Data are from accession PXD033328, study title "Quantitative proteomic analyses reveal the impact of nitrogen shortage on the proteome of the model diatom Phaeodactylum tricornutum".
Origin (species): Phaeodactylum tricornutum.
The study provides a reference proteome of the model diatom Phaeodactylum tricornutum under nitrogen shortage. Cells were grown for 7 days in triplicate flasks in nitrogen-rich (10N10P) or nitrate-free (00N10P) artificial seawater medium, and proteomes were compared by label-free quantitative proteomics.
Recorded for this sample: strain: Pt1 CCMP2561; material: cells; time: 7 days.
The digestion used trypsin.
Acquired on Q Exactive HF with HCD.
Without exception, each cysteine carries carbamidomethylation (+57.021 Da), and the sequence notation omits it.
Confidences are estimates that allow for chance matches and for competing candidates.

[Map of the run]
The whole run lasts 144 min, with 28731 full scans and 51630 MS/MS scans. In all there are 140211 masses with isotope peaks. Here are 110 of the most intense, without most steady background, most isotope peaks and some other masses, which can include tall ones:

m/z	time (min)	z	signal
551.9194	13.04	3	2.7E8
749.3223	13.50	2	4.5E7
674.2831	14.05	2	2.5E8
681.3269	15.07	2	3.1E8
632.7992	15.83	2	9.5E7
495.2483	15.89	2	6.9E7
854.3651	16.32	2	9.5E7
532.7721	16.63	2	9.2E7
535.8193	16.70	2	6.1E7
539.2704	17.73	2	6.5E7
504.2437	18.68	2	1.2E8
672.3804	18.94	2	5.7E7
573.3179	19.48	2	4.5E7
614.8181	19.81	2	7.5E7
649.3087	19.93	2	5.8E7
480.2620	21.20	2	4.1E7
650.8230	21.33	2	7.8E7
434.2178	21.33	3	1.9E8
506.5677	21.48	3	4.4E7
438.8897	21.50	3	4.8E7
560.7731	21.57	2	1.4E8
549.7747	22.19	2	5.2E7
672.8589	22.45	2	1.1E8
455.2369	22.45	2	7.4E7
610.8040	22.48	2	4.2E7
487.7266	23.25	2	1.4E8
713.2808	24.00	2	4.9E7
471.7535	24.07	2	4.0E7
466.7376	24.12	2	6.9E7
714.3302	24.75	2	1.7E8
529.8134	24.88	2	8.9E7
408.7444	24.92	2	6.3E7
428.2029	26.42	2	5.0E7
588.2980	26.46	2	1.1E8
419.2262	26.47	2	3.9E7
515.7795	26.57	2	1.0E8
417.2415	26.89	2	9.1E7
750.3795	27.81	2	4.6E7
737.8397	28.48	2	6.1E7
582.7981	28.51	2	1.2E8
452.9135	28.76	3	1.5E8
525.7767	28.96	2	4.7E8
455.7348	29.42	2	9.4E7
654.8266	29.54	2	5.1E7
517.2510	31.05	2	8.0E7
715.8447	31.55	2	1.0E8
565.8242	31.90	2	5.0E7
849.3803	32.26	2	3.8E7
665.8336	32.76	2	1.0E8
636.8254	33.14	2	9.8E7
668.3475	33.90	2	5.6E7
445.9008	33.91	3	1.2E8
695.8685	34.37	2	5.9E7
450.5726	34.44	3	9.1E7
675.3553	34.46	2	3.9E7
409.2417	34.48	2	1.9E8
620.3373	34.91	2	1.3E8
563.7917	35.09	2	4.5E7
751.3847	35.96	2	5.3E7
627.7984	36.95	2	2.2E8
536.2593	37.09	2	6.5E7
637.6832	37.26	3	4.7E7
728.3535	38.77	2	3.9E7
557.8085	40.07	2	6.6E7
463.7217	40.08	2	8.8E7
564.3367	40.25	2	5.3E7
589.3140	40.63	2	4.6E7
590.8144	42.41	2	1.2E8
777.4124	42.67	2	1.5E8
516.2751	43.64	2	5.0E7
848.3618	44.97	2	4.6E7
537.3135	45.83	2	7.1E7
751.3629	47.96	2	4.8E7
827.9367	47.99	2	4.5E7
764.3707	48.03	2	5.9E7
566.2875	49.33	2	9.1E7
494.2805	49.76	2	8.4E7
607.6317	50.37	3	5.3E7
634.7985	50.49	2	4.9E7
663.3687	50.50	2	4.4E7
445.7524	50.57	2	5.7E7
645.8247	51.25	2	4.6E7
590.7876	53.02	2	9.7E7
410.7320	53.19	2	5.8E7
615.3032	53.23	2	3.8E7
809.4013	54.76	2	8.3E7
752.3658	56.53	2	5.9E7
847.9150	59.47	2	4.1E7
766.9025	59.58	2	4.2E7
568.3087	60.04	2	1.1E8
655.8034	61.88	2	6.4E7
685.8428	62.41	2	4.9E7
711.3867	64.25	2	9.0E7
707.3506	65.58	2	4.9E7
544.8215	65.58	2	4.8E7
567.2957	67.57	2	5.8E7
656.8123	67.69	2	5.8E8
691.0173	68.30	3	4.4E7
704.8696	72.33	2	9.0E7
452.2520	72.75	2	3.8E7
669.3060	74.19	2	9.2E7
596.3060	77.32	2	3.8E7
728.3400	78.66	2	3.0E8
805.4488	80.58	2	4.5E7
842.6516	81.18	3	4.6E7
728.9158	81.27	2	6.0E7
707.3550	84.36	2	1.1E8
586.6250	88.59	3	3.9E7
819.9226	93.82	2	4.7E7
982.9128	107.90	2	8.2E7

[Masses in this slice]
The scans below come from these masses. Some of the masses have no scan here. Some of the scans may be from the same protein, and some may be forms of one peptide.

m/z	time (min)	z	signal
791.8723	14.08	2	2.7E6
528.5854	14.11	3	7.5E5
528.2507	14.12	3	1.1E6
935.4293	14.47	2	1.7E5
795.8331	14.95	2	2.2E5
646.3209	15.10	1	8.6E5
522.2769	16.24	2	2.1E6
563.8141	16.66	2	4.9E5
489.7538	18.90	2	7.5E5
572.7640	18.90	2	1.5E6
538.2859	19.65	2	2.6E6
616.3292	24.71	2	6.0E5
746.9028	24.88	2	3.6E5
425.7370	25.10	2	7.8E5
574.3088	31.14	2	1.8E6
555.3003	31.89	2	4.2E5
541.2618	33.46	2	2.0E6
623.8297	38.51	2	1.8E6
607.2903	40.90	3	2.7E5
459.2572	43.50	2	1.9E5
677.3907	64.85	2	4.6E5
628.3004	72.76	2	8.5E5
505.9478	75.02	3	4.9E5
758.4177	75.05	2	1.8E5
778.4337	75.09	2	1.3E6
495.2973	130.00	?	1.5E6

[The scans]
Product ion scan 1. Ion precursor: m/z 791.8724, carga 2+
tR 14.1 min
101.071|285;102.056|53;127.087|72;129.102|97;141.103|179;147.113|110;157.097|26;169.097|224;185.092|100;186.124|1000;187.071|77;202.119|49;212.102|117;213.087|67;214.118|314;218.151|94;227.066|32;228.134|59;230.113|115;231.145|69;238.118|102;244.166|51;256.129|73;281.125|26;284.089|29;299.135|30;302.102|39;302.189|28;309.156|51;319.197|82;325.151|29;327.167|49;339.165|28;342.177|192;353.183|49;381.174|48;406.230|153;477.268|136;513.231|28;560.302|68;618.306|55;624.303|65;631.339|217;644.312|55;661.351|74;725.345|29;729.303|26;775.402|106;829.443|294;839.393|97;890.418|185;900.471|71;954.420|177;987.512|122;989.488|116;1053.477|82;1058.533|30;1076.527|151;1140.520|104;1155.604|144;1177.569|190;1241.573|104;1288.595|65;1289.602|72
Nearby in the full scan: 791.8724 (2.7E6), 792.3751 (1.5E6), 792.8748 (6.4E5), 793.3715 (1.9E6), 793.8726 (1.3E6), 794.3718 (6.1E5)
Matched peaks:
  186.124 a(2)
  214.118 b(2)
  101.071 immonium Q
  342.177 b(3)
  1177.569 y(12)-CH4SO
  890.418 y(9)-CH4SO
  954.420 y(9)
  406.230 y(4)
  1076.527 y(11)-CH4SO
  477.268 y(5)
  989.488 y(10)-CH4SO
  147.113 y(1)
  1140.520 y(11)
  1241.573 y(12)
  129.102 y(1)-H2O
  839.393 y(8)
  218.151 y(2)
  319.197 y(3)
  661.351 y(7)-CH4SO
  560.302 y(6)-CH4SO
  624.303 y(6)
  325.151 b(3)-NH3
  725.345 y(7)
  513.231 b(5)-NH3
Putative peptide: NVQTSVDNTM(ox)ASTAK
Probability: 99%
Source protein: Uncharacterized protein (PHATRDRAFT_42663, B7FP39)

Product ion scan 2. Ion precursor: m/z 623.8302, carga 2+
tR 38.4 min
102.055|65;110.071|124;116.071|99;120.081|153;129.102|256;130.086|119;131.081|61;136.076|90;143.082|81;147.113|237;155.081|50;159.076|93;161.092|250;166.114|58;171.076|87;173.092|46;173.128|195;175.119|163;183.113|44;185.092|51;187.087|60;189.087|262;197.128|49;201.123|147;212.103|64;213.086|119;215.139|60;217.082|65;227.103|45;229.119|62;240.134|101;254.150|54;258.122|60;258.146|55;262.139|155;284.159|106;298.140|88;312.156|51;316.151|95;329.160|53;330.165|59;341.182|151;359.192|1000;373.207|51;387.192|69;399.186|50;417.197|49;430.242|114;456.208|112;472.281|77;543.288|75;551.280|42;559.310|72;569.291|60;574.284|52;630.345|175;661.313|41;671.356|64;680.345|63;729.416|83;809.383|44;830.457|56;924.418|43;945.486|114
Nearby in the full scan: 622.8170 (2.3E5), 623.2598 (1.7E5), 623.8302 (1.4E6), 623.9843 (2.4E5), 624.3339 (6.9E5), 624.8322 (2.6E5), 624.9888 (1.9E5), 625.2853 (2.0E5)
Matched peaks:
  359.192 y(3)
  189.087 b(2)
  129.102 y(1)-H2O
  161.092 a(2)
  147.113 y(1)
  173.128 internal SI-CO
  630.345 y(6)
  262.139 y(2)
  341.182 y(3)-H2O
  201.123 internal SI
  130.086 y(1)-NH3
  213.086 internal PD
  945.486 y(9)
  284.159 b(3)-H2O
  240.134 internal VAS-H2O
  316.151 internal SID
  159.076 internal AS
  298.140 internal SID-H2O
  171.076 b(2)-H2O
  729.416 y(7)
  472.281 y(4)
  559.310 y(5)
  217.082 internal DT
  229.119 internal ID
  131.081 internal AS-CO
  330.165 internal IDT
  830.457 y(8)
  258.146 internal VAS
  312.156 internal IDT-H2O
  185.092 internal PD-CO
  399.186 b(4)-H2O
  417.197 b(4)
  183.113 internal SI-H2O
Putative peptide: TSIDTVASIPDK
Probability: 99%
Source protein: Uncharacterized protein (PHATRDRAFT_42663, B7FP39)

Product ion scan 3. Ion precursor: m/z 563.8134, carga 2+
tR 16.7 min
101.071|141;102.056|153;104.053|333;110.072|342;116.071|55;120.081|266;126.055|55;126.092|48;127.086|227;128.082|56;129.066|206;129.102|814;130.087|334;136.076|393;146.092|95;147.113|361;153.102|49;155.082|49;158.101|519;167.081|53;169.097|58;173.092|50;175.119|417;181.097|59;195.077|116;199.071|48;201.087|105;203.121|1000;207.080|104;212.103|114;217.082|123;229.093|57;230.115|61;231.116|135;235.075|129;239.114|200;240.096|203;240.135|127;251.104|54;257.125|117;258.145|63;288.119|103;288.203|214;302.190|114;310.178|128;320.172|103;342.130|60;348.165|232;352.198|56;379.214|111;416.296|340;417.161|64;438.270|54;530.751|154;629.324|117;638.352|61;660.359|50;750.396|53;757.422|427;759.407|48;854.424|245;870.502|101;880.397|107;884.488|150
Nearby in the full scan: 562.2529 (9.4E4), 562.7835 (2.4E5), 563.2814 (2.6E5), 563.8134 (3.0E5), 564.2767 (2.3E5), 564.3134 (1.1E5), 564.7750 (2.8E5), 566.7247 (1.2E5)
Matched peaks:
  129.102 y(1)-H2O
  757.422 y(6)
  147.113 y(1)
  416.296 y(3)
  130.087 y(1)-NH3
  240.096 b(2)-NH3
  239.114 b(2)-H2O
  102.056 immonium E
  101.071 a(1)
  257.125 b(2)
  379.214 y(6)(2+)
  870.502 y(7)
  342.130 internal PED
  352.198 b(3)-H2O
  660.359 y(5)
Putative peptide: QQLPEDLRK
Probability: 99%
Source protein: ATP-dependent protease ATPase subunit HslU (PHATR_41790, B5Y4Z9)

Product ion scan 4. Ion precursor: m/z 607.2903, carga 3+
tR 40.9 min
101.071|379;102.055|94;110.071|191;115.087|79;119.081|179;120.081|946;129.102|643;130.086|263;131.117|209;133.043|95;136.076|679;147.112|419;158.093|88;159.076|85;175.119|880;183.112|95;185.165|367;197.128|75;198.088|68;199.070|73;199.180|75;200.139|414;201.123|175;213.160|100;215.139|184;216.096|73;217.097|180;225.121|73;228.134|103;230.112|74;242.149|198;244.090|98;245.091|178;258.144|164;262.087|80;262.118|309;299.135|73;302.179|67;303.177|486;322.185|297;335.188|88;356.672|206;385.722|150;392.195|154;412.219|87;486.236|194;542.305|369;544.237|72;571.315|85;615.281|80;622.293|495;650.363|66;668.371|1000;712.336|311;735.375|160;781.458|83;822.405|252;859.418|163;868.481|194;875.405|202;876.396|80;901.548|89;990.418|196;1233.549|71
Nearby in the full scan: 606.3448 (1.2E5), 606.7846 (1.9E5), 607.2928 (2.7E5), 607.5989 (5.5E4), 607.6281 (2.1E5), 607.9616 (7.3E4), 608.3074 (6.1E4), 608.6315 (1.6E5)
Matched peaks:
  175.119 y(1)
  136.076 immonium Y
  185.165 a(2)
  712.336 y(6)
  356.672 y(6)(2+)
  875.405 y(7)
  990.418 y(8)
  110.071 immonium H
  258.144 internal ISG
  213.160 b(2)
  133.043 immonium C(cam)
  102.055 immonium E
  158.093 y(1)-NH3
  615.281 y(5)
  1233.549 y(11)
Putative peptide: VLTCISGVDYPESSHR
Probability: 99%
Source protein: NADH dehydrogenase subunit 9-ribosomal protein S14 fusion protein (nad9-rps14, A0A6G7IVZ7)

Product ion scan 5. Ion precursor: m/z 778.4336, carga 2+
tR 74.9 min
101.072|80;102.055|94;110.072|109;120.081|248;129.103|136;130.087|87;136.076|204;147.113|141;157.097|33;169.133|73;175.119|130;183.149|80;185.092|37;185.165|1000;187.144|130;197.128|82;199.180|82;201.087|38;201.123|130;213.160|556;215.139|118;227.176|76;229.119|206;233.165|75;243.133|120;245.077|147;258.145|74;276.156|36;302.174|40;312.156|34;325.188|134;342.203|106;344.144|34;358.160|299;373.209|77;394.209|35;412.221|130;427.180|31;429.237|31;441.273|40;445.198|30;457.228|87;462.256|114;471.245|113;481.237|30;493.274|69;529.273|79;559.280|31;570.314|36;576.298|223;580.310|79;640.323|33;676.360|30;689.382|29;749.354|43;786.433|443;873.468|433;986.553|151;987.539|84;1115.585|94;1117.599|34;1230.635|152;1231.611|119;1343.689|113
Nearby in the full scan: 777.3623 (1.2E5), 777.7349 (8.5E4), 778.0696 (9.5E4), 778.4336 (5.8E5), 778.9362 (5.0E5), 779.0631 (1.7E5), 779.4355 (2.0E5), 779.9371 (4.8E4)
Matched peaks:
  185.165 a(2)
  213.160 b(2)
  786.433 y(7)
  873.468 y(8)
  358.160 internal LDE
  576.298 y(5)
  229.119 internal LD
  1230.635 y(11)
  986.553 y(9)
  245.077 internal DE
  147.113 y(1)
  129.103 y(1)-H2O
  325.188 internal PIN
  201.123 internal LS
  412.221 internal SPIN
  243.133 internal EL
  215.139 internal EL-CO
  462.256 y(4)
  471.245 internal ILDE
  342.203 internal ILD
  1115.585 y(10)
  102.055 immonium E
  130.087 y(1)-NH3
  199.180 internal IL-CO
  227.176 internal IL
  258.145 y(2)-H2O
  441.273 b(4)
  185.092 internal SP
  276.156 y(2)
  570.314 b(5)
  157.097 internal SP-CO
  689.382 y(6)
Putative peptide: VILDELSPINSVEK
Probability: 99%
Source protein: NADH dehydrogenase subunit 9-ribosomal protein S14 fusion protein (nad9-rps14, A0A6G7IVZ7)

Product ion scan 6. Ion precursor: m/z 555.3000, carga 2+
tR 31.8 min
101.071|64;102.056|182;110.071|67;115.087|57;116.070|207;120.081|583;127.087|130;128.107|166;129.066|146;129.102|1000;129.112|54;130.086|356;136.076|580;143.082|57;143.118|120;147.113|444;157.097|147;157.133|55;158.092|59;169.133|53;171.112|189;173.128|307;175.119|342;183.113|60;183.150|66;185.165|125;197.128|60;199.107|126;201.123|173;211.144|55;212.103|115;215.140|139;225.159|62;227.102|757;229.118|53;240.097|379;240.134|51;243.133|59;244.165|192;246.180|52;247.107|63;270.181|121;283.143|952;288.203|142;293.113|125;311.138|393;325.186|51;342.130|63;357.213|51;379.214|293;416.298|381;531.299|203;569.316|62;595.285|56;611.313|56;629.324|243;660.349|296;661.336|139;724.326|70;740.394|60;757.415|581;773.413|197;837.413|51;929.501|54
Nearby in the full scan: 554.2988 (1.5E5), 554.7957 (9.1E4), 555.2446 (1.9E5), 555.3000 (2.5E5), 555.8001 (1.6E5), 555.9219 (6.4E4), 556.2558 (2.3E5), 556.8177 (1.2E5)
Against scan 3, this peptide measures about 17.03 Da lighter. The peaks in common include scan 3's y(1), y(3), y(6) and y(6)(2+). Shifted by that mass: that scan's b(2) to 240.097.
Matched peaks:
  129.102 y(1)-H2O
  757.415 y(6)
  147.113 y(1)
  416.298 y(3)
  240.097 b(2)
  130.086 y(1)-NH3
  379.214 y(6)(2+)
  102.056 immonium E
  212.103 a(2)
  101.071 immonium Q
  342.130 internal PED
  740.394 y(6)-NH3
  611.313 internal PEDLR
  129.112 immonium R
  325.186 a(3)
Putative peptide: (pyro)-QQLPEDLRK
Probability: 95%
Source protein: ATP-dependent protease ATPase subunit HslU (PHATR_41790, B5Y4Z9)

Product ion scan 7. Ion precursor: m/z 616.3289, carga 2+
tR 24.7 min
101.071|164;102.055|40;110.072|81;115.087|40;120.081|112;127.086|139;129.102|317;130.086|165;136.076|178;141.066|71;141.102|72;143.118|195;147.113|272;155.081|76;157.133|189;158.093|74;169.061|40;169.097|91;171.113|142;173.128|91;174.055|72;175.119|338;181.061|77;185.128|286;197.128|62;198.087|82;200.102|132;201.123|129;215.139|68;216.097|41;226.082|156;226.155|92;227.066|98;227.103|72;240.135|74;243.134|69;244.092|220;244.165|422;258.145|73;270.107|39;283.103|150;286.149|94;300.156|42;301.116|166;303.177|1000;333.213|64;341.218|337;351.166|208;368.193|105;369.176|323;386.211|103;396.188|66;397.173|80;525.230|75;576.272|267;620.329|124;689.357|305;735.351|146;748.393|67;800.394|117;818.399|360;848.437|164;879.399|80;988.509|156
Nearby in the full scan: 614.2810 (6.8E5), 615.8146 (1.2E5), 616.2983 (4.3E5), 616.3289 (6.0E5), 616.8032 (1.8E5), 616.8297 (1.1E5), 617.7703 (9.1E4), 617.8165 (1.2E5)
Matched peaks:
  129.102 y(1)-H2O
  185.128 b(2)
  147.113 y(1)
  157.133 a(2)
  130.086 y(1)-NH3
  848.437 y(8)
  101.071 immonium Q
  735.351 y(7)
  620.329 y(6)
  333.213 y(3)
  102.055 immonium E
Putative peptide: LAAQLDGTESVK
Probability: 90%
Source protein: Uncharacterized protein (PHATRDRAFT_43228, B7FR22)

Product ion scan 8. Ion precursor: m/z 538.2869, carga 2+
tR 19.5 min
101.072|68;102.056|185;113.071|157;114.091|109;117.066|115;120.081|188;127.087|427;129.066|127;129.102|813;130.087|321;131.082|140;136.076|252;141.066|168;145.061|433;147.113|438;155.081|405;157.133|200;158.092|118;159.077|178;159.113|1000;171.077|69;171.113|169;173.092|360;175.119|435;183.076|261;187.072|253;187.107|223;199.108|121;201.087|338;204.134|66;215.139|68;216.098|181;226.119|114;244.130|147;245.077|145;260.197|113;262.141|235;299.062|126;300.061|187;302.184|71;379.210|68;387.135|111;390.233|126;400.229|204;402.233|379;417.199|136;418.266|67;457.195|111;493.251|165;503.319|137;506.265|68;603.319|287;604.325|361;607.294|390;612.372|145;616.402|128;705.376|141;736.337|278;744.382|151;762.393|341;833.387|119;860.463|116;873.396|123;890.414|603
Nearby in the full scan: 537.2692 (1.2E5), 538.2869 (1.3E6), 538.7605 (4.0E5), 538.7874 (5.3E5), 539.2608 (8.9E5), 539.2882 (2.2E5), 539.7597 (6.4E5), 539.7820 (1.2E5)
Matched peaks:
  129.102 y(1)-H2O
  147.113 y(1)
  604.325 y(6)
  173.092 a(2)
  762.393 y(8)
  201.087 b(2)
  130.087 y(1)-NH3
  183.076 b(2)-H2O
  102.056 a(1)
  216.098 internal GTG
  744.382 y(8)-H2O
  705.376 y(7)
  260.197 y(2)
  418.266 y(4)
Putative peptide: EALGTGEGTLK
Probability: 99%
Source protein: Uncharacterized protein (PHATRDRAFT_42663, B7FP39)

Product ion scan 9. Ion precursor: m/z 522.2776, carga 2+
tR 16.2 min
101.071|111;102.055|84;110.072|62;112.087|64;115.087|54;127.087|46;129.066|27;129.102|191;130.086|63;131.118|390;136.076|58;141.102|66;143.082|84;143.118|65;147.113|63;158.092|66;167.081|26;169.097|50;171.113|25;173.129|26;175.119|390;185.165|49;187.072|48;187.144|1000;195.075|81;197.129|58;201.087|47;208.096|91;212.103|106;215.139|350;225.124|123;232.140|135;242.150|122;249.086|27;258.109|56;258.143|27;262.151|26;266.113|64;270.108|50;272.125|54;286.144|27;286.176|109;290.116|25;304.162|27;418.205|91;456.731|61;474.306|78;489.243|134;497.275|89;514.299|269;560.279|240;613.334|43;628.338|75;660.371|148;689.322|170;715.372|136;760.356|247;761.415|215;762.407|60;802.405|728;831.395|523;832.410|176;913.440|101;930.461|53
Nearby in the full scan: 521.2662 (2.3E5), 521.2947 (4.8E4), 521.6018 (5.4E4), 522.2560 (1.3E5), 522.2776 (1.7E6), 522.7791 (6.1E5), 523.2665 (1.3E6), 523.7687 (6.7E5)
Matched peaks:
  802.405 y(7)
  175.119 y(1)
  514.299 y(4)
  715.372 y(6)
  225.124 b(2)-NH3
  242.150 b(2)
  101.071 immonium Q
  913.440 y(8)-NH3
  497.275 y(4)-NH3
  102.055 immonium E
  628.338 y(5)
  158.092 y(1)-NH3
  112.087 immonium R-NH3
  456.731 y(8)-H2O(2+)
  930.461 y(8)
  304.162 y(2)
Putative peptide: LQSSNPIER
Probability: 99%
Source protein: Uncharacterized protein (PHATRDRAFT_42663, B7FP39)
Probably mixed in: TLAAEAAGEGR (2+), giving b(2) 215.139, y(2) 232.140, b(3) 286.176, y(4) 418.205, y(5) 489.243, y(6) 560.279, y(7) 689.322, y(8) 760.356, y(9) 831.395

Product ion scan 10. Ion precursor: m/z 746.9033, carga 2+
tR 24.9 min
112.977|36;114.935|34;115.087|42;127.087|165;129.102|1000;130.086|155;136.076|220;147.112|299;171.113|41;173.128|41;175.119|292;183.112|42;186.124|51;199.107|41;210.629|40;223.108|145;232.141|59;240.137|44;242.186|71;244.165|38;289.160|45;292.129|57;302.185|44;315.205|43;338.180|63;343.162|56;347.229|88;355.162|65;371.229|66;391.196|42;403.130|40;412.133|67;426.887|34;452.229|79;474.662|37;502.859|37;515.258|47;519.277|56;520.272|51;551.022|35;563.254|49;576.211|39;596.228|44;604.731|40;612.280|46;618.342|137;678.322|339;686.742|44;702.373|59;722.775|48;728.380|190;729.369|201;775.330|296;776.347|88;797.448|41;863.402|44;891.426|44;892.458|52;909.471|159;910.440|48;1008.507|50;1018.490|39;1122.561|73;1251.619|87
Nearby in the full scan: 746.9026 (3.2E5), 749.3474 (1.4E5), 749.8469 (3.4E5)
Matched peaks:
  129.102 y(1)-H2O
  147.112 y(1)
  136.076 immonium Y
  729.369 y(7)-NH3
  909.471 y(8)
  130.086 y(1)-NH3
  618.342 y(6)
  347.229 y(3)
  1251.619 y(11)
  242.186 b(2)
  371.229 b(3)
  519.277 y(5)
  343.162 internal ENV
  391.196 internal VYQ
Putative peptide: IKENVYQVGDTVK
Probability: 99%
Source protein: Uncharacterized protein (PHATRDRAFT_42663, B7FP39)

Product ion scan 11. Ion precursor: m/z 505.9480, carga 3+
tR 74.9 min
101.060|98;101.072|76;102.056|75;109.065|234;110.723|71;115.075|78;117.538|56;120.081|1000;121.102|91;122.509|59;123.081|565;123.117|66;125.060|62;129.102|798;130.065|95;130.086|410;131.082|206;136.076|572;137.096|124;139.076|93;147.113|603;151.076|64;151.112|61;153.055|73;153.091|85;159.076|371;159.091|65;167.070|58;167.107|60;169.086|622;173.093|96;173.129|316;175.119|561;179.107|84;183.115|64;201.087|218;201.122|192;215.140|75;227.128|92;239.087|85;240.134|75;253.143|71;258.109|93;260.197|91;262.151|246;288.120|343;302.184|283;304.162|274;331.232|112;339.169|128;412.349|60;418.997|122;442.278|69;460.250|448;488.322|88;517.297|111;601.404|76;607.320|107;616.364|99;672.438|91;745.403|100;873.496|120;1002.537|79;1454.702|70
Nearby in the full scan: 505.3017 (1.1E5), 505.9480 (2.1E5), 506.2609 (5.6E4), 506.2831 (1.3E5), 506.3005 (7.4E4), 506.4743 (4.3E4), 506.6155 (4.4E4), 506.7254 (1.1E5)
Matched peaks:
  129.102 y(1)-H2O
  147.113 y(1)
  130.086 y(1)-NH3
  173.129 a(2)
  201.122 b(2)
  873.496 y(8)
  331.232 y(3)
  517.297 y(5)
  745.403 y(7)
  616.364 y(6)
  260.197 y(2)
  1002.537 y(9)
  102.056 immonium E
  183.115 b(2)-H2O
Putative peptide: LSAELEKEVADALK
Probability: 99%
Source protein: Uncharacterized protein (PHATRDRAFT_42663, B7FP39)

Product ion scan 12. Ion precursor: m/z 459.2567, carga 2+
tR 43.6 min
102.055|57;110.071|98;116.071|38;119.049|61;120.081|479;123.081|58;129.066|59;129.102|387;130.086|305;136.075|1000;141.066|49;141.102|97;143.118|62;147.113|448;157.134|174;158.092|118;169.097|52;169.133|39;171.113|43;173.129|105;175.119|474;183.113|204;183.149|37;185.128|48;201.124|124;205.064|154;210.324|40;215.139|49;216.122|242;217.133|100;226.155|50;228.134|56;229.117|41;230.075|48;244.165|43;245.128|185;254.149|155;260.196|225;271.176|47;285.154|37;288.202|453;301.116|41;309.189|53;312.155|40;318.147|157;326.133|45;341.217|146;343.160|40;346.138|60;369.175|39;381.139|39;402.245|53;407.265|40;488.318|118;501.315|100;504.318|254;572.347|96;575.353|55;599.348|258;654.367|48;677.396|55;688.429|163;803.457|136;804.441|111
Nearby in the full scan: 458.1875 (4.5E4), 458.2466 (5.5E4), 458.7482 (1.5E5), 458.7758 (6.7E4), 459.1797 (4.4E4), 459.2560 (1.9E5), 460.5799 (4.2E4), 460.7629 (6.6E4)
Matched peaks:
  120.081 immonium F
  147.113 y(1)
  129.102 y(1)-H2O
  130.086 y(1)-NH3
  504.318 y(4)
  260.196 y(2)
  228.134 b(2)
  575.353 y(5)
  326.133 b(3)-NH3
  301.116 internal NDA
  407.265 y(3)
  343.160 b(3)
Putative peptide: LNDAPFLK
Probability: 99%
Source protein: ATP-dependent protease ATPase subunit HslU (PHATR_41790, B5Y4Z9)

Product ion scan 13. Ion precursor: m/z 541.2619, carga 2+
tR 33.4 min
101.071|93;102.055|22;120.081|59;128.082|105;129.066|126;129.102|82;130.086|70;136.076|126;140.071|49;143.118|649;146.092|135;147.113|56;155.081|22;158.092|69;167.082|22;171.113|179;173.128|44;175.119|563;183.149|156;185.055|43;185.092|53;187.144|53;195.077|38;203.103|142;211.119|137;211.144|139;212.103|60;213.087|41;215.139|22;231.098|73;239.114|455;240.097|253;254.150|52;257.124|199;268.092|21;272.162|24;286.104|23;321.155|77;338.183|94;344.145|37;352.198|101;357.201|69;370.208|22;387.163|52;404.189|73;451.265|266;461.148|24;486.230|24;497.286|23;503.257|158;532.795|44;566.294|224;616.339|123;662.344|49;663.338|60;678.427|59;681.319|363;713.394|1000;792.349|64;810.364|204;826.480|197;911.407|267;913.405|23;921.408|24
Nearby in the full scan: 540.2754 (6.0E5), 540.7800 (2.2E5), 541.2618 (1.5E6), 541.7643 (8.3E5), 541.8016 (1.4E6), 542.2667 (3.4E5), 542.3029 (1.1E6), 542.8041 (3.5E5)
Matched peaks:
  143.118 a(2)
  175.119 y(1)
  681.319 y(5)
  911.407 y(7)
  451.265 y(3)
  566.294 y(4)
  810.364 y(6)
  171.113 b(2)
  136.076 immonium Y
  338.183 y(2)
  321.155 y(2)-NH3
  158.092 y(1)-NH3
  792.349 y(6)-H2O
  254.150 b(3)-H2O
  344.145 internal DDL
  272.162 b(3)
  461.148 internal TEDD
  102.055 immonium E
Putative peptide: GLTEDDLYR
Probability: 99%
Source protein: ATP-dependent protease ATPase subunit HslU (PHATR_41790, B5Y4Z9)

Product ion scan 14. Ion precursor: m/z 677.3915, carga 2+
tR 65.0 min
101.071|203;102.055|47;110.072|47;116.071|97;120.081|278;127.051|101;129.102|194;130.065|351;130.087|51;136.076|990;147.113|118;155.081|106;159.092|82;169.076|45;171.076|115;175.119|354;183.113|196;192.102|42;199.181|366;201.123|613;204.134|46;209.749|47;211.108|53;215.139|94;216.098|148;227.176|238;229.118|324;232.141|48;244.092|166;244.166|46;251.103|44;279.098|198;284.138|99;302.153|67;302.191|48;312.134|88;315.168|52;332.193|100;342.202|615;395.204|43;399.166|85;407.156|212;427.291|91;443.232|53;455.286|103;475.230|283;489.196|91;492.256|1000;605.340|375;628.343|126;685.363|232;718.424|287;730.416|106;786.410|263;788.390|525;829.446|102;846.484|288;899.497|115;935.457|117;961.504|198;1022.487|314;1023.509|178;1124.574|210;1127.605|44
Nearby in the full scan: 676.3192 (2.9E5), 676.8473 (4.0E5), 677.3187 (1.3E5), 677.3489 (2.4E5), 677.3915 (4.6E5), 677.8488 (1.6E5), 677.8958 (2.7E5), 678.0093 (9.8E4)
Matched peaks:
  342.202 b(3)
  199.181 a(2)
  786.410 y(8)
  227.176 b(2)
  685.363 y(7)
  101.071 immonium Q
  129.102 y(1)-H2O
  628.343 y(6)
  147.113 y(1)
  899.497 y(9)
  455.286 b(4)
  332.193 y(3)
  427.291 a(4)
  315.168 y(3)-NH3
  130.087 y(1)-NH3
  204.134 y(2)
  1127.605 y(11)
Putative peptide: ILDLLTGPAQQGK
Probability: 99%
Source protein: ATP-dependent protease ATPase subunit HslU (PHATR_41790, B5Y4Z9)

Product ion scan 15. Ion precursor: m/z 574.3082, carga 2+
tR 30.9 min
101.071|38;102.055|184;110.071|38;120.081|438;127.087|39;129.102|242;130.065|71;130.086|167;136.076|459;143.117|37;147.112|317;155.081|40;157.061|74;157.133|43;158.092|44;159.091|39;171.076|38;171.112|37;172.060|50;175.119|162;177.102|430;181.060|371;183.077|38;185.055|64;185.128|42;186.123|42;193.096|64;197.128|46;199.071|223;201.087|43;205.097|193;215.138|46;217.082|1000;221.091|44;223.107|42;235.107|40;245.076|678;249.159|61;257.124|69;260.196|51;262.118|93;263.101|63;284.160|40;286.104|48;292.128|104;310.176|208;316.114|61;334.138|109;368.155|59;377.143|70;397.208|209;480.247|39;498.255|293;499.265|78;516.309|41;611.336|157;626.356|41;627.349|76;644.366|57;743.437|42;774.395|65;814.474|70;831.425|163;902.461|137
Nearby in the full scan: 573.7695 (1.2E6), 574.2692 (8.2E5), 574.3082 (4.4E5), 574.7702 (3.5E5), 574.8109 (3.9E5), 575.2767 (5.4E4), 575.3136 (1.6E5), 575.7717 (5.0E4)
Matched peaks:
  120.081 immonium F
  177.102 a(2)
  147.112 y(1)
  129.102 y(1)-H2O
  205.097 b(2)
  102.055 immonium E
  130.086 y(1)-NH3
  334.138 b(3)
  627.349 y(5)-NH3
  814.474 y(7)
  644.366 y(5)
  260.196 y(2)
  743.437 y(6)
  516.309 y(4)
  101.071 immonium Q
Putative peptide: GFEAVQQQIK
Probability: 99%
Source protein: Uncharacterized protein (PHATRDRAFT_42663, B7FP39)
Probably mixed in: DEAGYITSYK (2+), giving b(2) 245.076, y(2) 310.176, b(3) 316.114, y(3) 397.208, y(4) 498.255, y(5) 611.336, y(6) 774.395, y(7) 831.425, y(8) 902.461

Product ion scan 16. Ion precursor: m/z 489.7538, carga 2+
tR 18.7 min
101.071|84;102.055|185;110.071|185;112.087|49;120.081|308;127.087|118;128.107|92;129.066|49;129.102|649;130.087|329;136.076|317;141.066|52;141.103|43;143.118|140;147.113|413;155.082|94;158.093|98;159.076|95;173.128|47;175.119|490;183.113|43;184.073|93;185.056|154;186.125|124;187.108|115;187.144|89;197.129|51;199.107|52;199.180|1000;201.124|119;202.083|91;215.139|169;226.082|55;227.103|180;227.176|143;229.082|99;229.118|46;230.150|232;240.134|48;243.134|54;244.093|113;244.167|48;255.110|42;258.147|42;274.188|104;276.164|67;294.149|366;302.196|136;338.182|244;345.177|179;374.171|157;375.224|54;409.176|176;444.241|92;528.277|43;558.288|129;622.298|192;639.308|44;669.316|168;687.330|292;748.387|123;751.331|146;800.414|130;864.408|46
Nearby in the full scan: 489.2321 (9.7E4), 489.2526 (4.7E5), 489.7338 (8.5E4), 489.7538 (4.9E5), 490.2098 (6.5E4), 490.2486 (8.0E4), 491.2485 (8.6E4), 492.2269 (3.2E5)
Matched peaks:
  199.180 a(2)
  129.102 y(1)-H2O
  147.113 y(1)
  294.149 y(2)
  130.087 y(1)-NH3
  687.330 y(6)-CH4SO
  230.150 y(2)-CH4SO
  102.055 immonium E
  345.177 y(3)-CH4SO
  409.176 y(3)
  751.331 y(6)
  227.176 b(2)
  800.414 y(7)-CH4SO
  558.288 y(5)-CH4SO
  864.408 y(7)
Putative peptide: LLENVDM(ox)K at M+1
Probability: 99%
Source protein: ATP-dependent protease ATPase subunit HslU (PHATR_41790, B5Y4Z9)

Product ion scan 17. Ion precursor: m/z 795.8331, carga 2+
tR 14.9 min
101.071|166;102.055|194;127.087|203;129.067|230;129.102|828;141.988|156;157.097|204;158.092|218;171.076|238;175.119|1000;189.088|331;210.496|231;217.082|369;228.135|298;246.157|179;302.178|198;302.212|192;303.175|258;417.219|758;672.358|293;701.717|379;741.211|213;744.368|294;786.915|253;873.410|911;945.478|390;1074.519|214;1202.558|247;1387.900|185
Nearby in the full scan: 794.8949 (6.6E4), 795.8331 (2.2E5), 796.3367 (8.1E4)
Matched peaks:
  175.119 y(1)
  873.410 y(8)
  417.219 y(4)
  217.082 b(2)
  189.088 a(2)
  744.368 y(7)
  303.175 y(3)
  1202.558 y(11)
  129.067 internal AG
  158.092 y(1)-NH3
  102.055 immonium E
  101.071 internal AG-CO
Putative peptide: TDGDDDVENNVNAGR
Probability: 99%
Source protein: Elongator complex protein 5 (PTTT1_LOCUS51231, A0A8J9SX46)

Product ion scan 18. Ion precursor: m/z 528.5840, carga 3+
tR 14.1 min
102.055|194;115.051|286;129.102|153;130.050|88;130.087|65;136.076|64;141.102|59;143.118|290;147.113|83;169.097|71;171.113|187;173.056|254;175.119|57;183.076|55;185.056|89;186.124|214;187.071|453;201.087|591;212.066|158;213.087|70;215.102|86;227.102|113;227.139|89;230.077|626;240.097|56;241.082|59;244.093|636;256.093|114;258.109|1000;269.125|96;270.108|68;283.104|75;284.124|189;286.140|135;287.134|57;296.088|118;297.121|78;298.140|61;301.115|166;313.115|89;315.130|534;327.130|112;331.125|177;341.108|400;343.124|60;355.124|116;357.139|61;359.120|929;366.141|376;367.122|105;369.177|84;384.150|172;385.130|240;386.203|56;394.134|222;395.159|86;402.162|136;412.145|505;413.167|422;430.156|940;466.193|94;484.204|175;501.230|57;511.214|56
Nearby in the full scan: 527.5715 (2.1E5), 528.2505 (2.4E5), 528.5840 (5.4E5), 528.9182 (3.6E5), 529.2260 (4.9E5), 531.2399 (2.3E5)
Matched peaks:
  186.124 a(2)
  129.102 y(1)-H2O
  147.113 y(1)
  130.087 y(1)-NH3
Putative peptide: NVQTSVDNTM(ox)ASTAK at M+1
Probability: 40%
Other contenders: other [60%]
Source protein: Uncharacterized protein (PHATRDRAFT_42663, B7FP39), if the peptide is right

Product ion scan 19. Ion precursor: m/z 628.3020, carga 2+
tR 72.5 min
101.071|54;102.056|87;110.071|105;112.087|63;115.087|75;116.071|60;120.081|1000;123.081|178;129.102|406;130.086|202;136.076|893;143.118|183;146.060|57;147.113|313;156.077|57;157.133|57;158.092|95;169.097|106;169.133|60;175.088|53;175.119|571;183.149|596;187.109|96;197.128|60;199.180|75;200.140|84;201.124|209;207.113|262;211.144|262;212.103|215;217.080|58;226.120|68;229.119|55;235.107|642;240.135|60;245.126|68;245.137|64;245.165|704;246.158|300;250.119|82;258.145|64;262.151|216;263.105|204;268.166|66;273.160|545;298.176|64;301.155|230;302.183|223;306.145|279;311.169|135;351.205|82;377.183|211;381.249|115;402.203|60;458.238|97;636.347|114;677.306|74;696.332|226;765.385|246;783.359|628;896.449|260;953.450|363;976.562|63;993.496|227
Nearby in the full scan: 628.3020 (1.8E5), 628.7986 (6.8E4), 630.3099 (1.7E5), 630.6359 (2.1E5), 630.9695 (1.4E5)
Matched peaks:
  120.081 immonium F
  235.107 a(2)
  783.359 y(7)
  175.119 y(1)
  306.145 internal GFT
  896.449 y(8)
  993.496 y(9)
  696.332 y(6)
  262.151 y(2)
  263.105 b(2)
  158.092 y(1)-NH3
  102.056 immonium E
  245.126 y(2)-NH3
  258.145 internal LSG
  298.176 internal PLS
  112.087 immonium R-NH3
  240.135 internal LSG-H2O
Putative peptide: DFPLSGFTESR
Probability: 99%
Source protein: NADH dehydrogenase subunit 9-ribosomal protein S14 fusion protein (nad9-rps14, A0A6G7IVZ7)

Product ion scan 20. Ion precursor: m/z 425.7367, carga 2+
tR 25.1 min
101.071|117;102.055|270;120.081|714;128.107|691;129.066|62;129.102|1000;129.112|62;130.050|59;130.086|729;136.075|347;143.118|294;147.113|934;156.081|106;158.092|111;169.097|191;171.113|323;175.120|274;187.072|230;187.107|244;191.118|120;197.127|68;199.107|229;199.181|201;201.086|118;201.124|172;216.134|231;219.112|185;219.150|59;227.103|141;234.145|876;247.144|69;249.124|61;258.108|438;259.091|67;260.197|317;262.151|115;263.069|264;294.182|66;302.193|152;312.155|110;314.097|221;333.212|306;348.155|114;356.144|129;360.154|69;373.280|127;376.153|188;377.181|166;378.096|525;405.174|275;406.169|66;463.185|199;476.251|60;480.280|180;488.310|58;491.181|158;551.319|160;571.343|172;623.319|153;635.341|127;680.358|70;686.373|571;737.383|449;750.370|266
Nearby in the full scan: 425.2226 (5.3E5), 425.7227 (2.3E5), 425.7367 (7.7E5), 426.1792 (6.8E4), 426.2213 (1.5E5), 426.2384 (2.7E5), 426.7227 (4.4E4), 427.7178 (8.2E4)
Matched peaks:
  129.102 y(1)-H2O
  147.113 y(1)
  234.145 y(2)
  130.086 y(1)-NH3
  120.081 immonium F
  737.383 y(7)
  258.108 internal GEA
  171.113 b(2)
  333.212 y(3)
  143.118 a(2)
  405.174 internal GEAF
  102.055 immonium E
  216.134 y(2)-H2O
  480.280 y(4)
  551.319 y(5)
  348.155 internal EAF
  680.358 y(6)
Putative peptide: LGEAFVSK
Probability: 99%
Source protein: Uncharacterized protein (PHATRDRAFT_42663, B7FP39)

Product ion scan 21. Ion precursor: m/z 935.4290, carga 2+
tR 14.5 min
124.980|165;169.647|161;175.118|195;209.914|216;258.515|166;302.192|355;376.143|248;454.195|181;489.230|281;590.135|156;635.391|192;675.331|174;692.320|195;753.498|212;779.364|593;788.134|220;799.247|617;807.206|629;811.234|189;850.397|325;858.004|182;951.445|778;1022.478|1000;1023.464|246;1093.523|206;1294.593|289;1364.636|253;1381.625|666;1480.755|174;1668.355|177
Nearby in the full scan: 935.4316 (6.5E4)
Matched peaks:
  1022.478 y(11)
  951.445 y(10)
  1381.625 y(15)
  779.364 y(8)
  850.397 y(9)
  1294.593 y(14)
  489.230 b(5)
  376.143 b(4)
  1093.523 y(12)
  692.320 y(7)
  175.118 y(1)
Putative peptide: SSSNLSSNAATASASNASSR
Probability: 99%
Source protein: Autophagy-related protein 13 N-terminal domain-containing protein (PTTT1_LOCUS33150, A0A8J9X5B0)

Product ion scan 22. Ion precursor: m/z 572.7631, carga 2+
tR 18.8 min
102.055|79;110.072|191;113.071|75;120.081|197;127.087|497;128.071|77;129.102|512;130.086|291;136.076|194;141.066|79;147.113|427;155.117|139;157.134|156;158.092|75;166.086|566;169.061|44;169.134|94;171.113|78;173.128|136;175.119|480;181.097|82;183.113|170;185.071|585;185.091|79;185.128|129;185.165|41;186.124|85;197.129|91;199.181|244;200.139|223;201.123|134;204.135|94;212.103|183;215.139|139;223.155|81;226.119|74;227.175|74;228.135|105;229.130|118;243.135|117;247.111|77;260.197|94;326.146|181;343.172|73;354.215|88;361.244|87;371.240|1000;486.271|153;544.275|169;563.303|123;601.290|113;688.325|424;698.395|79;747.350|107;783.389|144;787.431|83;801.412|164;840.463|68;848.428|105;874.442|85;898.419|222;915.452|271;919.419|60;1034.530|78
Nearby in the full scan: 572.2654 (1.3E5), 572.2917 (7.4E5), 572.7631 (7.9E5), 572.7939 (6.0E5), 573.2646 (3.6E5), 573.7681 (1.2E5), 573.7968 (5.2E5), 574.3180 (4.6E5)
Matched peaks:
  129.102 y(1)-H2O
  147.113 y(1)
  130.086 y(1)-NH3
  898.419 y(8)
  136.076 immonium Y
  183.113 b(2)-CH4SO
  783.389 y(7)
  563.303 y(5)
  260.197 y(2)
  361.244 y(3)
  247.111 b(2)
Putative peptide: VM(ox)DGYSDTLK
Probability: 90%
Source protein: Uncharacterized protein (PHATRDRAFT_42663, B7FP39)

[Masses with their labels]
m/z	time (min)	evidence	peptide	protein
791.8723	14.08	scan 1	NVQTSVDNTM(ox)ASTAK	Uncharacterized protein (B7FP39)
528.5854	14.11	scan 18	NVQTSVDNTM(ox)ASTAK at M+1 (only a guess)	Uncharacterized protein (B7FP39), if the peptide is right
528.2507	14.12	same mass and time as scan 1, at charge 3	NVQTSVDNTM(ox)ASTAK	Uncharacterized protein (B7FP39)
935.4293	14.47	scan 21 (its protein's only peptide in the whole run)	SSSNLSSNAATASASNASSR	Autophagy-related protein 13 N-terminal domain-containing protein (A0A8J9X5B0) (rests on one peptide)
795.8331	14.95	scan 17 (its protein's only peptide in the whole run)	TDGDDDVENNVNAGR	Elongator complex protein 5 (A0A8J9SX46) (rests on one peptide)
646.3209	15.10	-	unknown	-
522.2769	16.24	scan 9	LQSSNPIER	Uncharacterized protein (B7FP39)
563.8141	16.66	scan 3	QQLPEDLRK	ATP-dependent protease ATPase subunit HslU (B5Y4Z9)
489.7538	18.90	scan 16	LLENVDM(ox)K at M+1	ATP-dependent protease ATPase subunit HslU (B5Y4Z9)
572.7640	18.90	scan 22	VM(ox)DGYSDTLK	Uncharacterized protein (B7FP39)
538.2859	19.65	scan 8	EALGTGEGTLK	Uncharacterized protein (B7FP39)
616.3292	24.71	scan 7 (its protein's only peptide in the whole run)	LAAQLDGTESVK	Uncharacterized protein (B7FR22) (rests on one peptide)
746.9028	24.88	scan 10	IKENVYQVGDTVK	Uncharacterized protein (B7FP39)
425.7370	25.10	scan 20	LGEAFVSK	Uncharacterized protein (B7FP39)
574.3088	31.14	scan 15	GFEAVQQQIK	Uncharacterized protein (B7FP39)
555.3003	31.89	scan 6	(pyro)-QQLPEDLRK	ATP-dependent protease ATPase subunit HslU (B5Y4Z9)
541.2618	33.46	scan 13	GLTEDDLYR	ATP-dependent protease ATPase subunit HslU (B5Y4Z9)
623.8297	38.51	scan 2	TSIDTVASIPDK	Uncharacterized protein (B7FP39)
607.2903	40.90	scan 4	VLTCISGVDYPESSHR	nad9-rps14
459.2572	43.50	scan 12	LNDAPFLK	ATP-dependent protease ATPase subunit HslU (B5Y4Z9)
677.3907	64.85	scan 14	ILDLLTGPAQQGK	ATP-dependent protease ATPase subunit HslU (B5Y4Z9)
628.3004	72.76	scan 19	DFPLSGFTESR	nad9-rps14
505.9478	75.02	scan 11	LSAELEKEVADALK	Uncharacterized protein (B7FP39)
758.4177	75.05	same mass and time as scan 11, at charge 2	LSAELEKEVADALK	Uncharacterized protein (B7FP39)
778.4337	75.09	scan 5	VILDELSPINSVEK	nad9-rps14
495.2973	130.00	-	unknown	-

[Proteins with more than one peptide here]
- Scans 1, 2, 8, 9, 10, 11, 15, 20 and 22: 9 peptides of Uncharacterized protein (PHATRDRAFT_42663, B7FP39). These scans cover residues 96-105, 200-208, 238-250, 283-294, 301-315, 405-422, 478-488 and 544-557 of its 575 residues. Scan 18 may belong here too.
- Scans 3, 6, 12, 13, 14 and 16: 5 peptides of ATP-dependent protease ATPase subunit HslU (PHATR_41790, B5Y4Z9). These scans cover residues 35-43, 70-77, 128-140, 234-241 and 338-346 of its 448 residues.
- Scans 4, 5 and 19: 3 peptides of NADH dehydrogenase subunit 9-ribosomal protein S14 fusion protein (nad9-rps14, A0A6G7IVZ7). These scans cover residues 50-65, 85-98 and 141-151 of its 284 residues.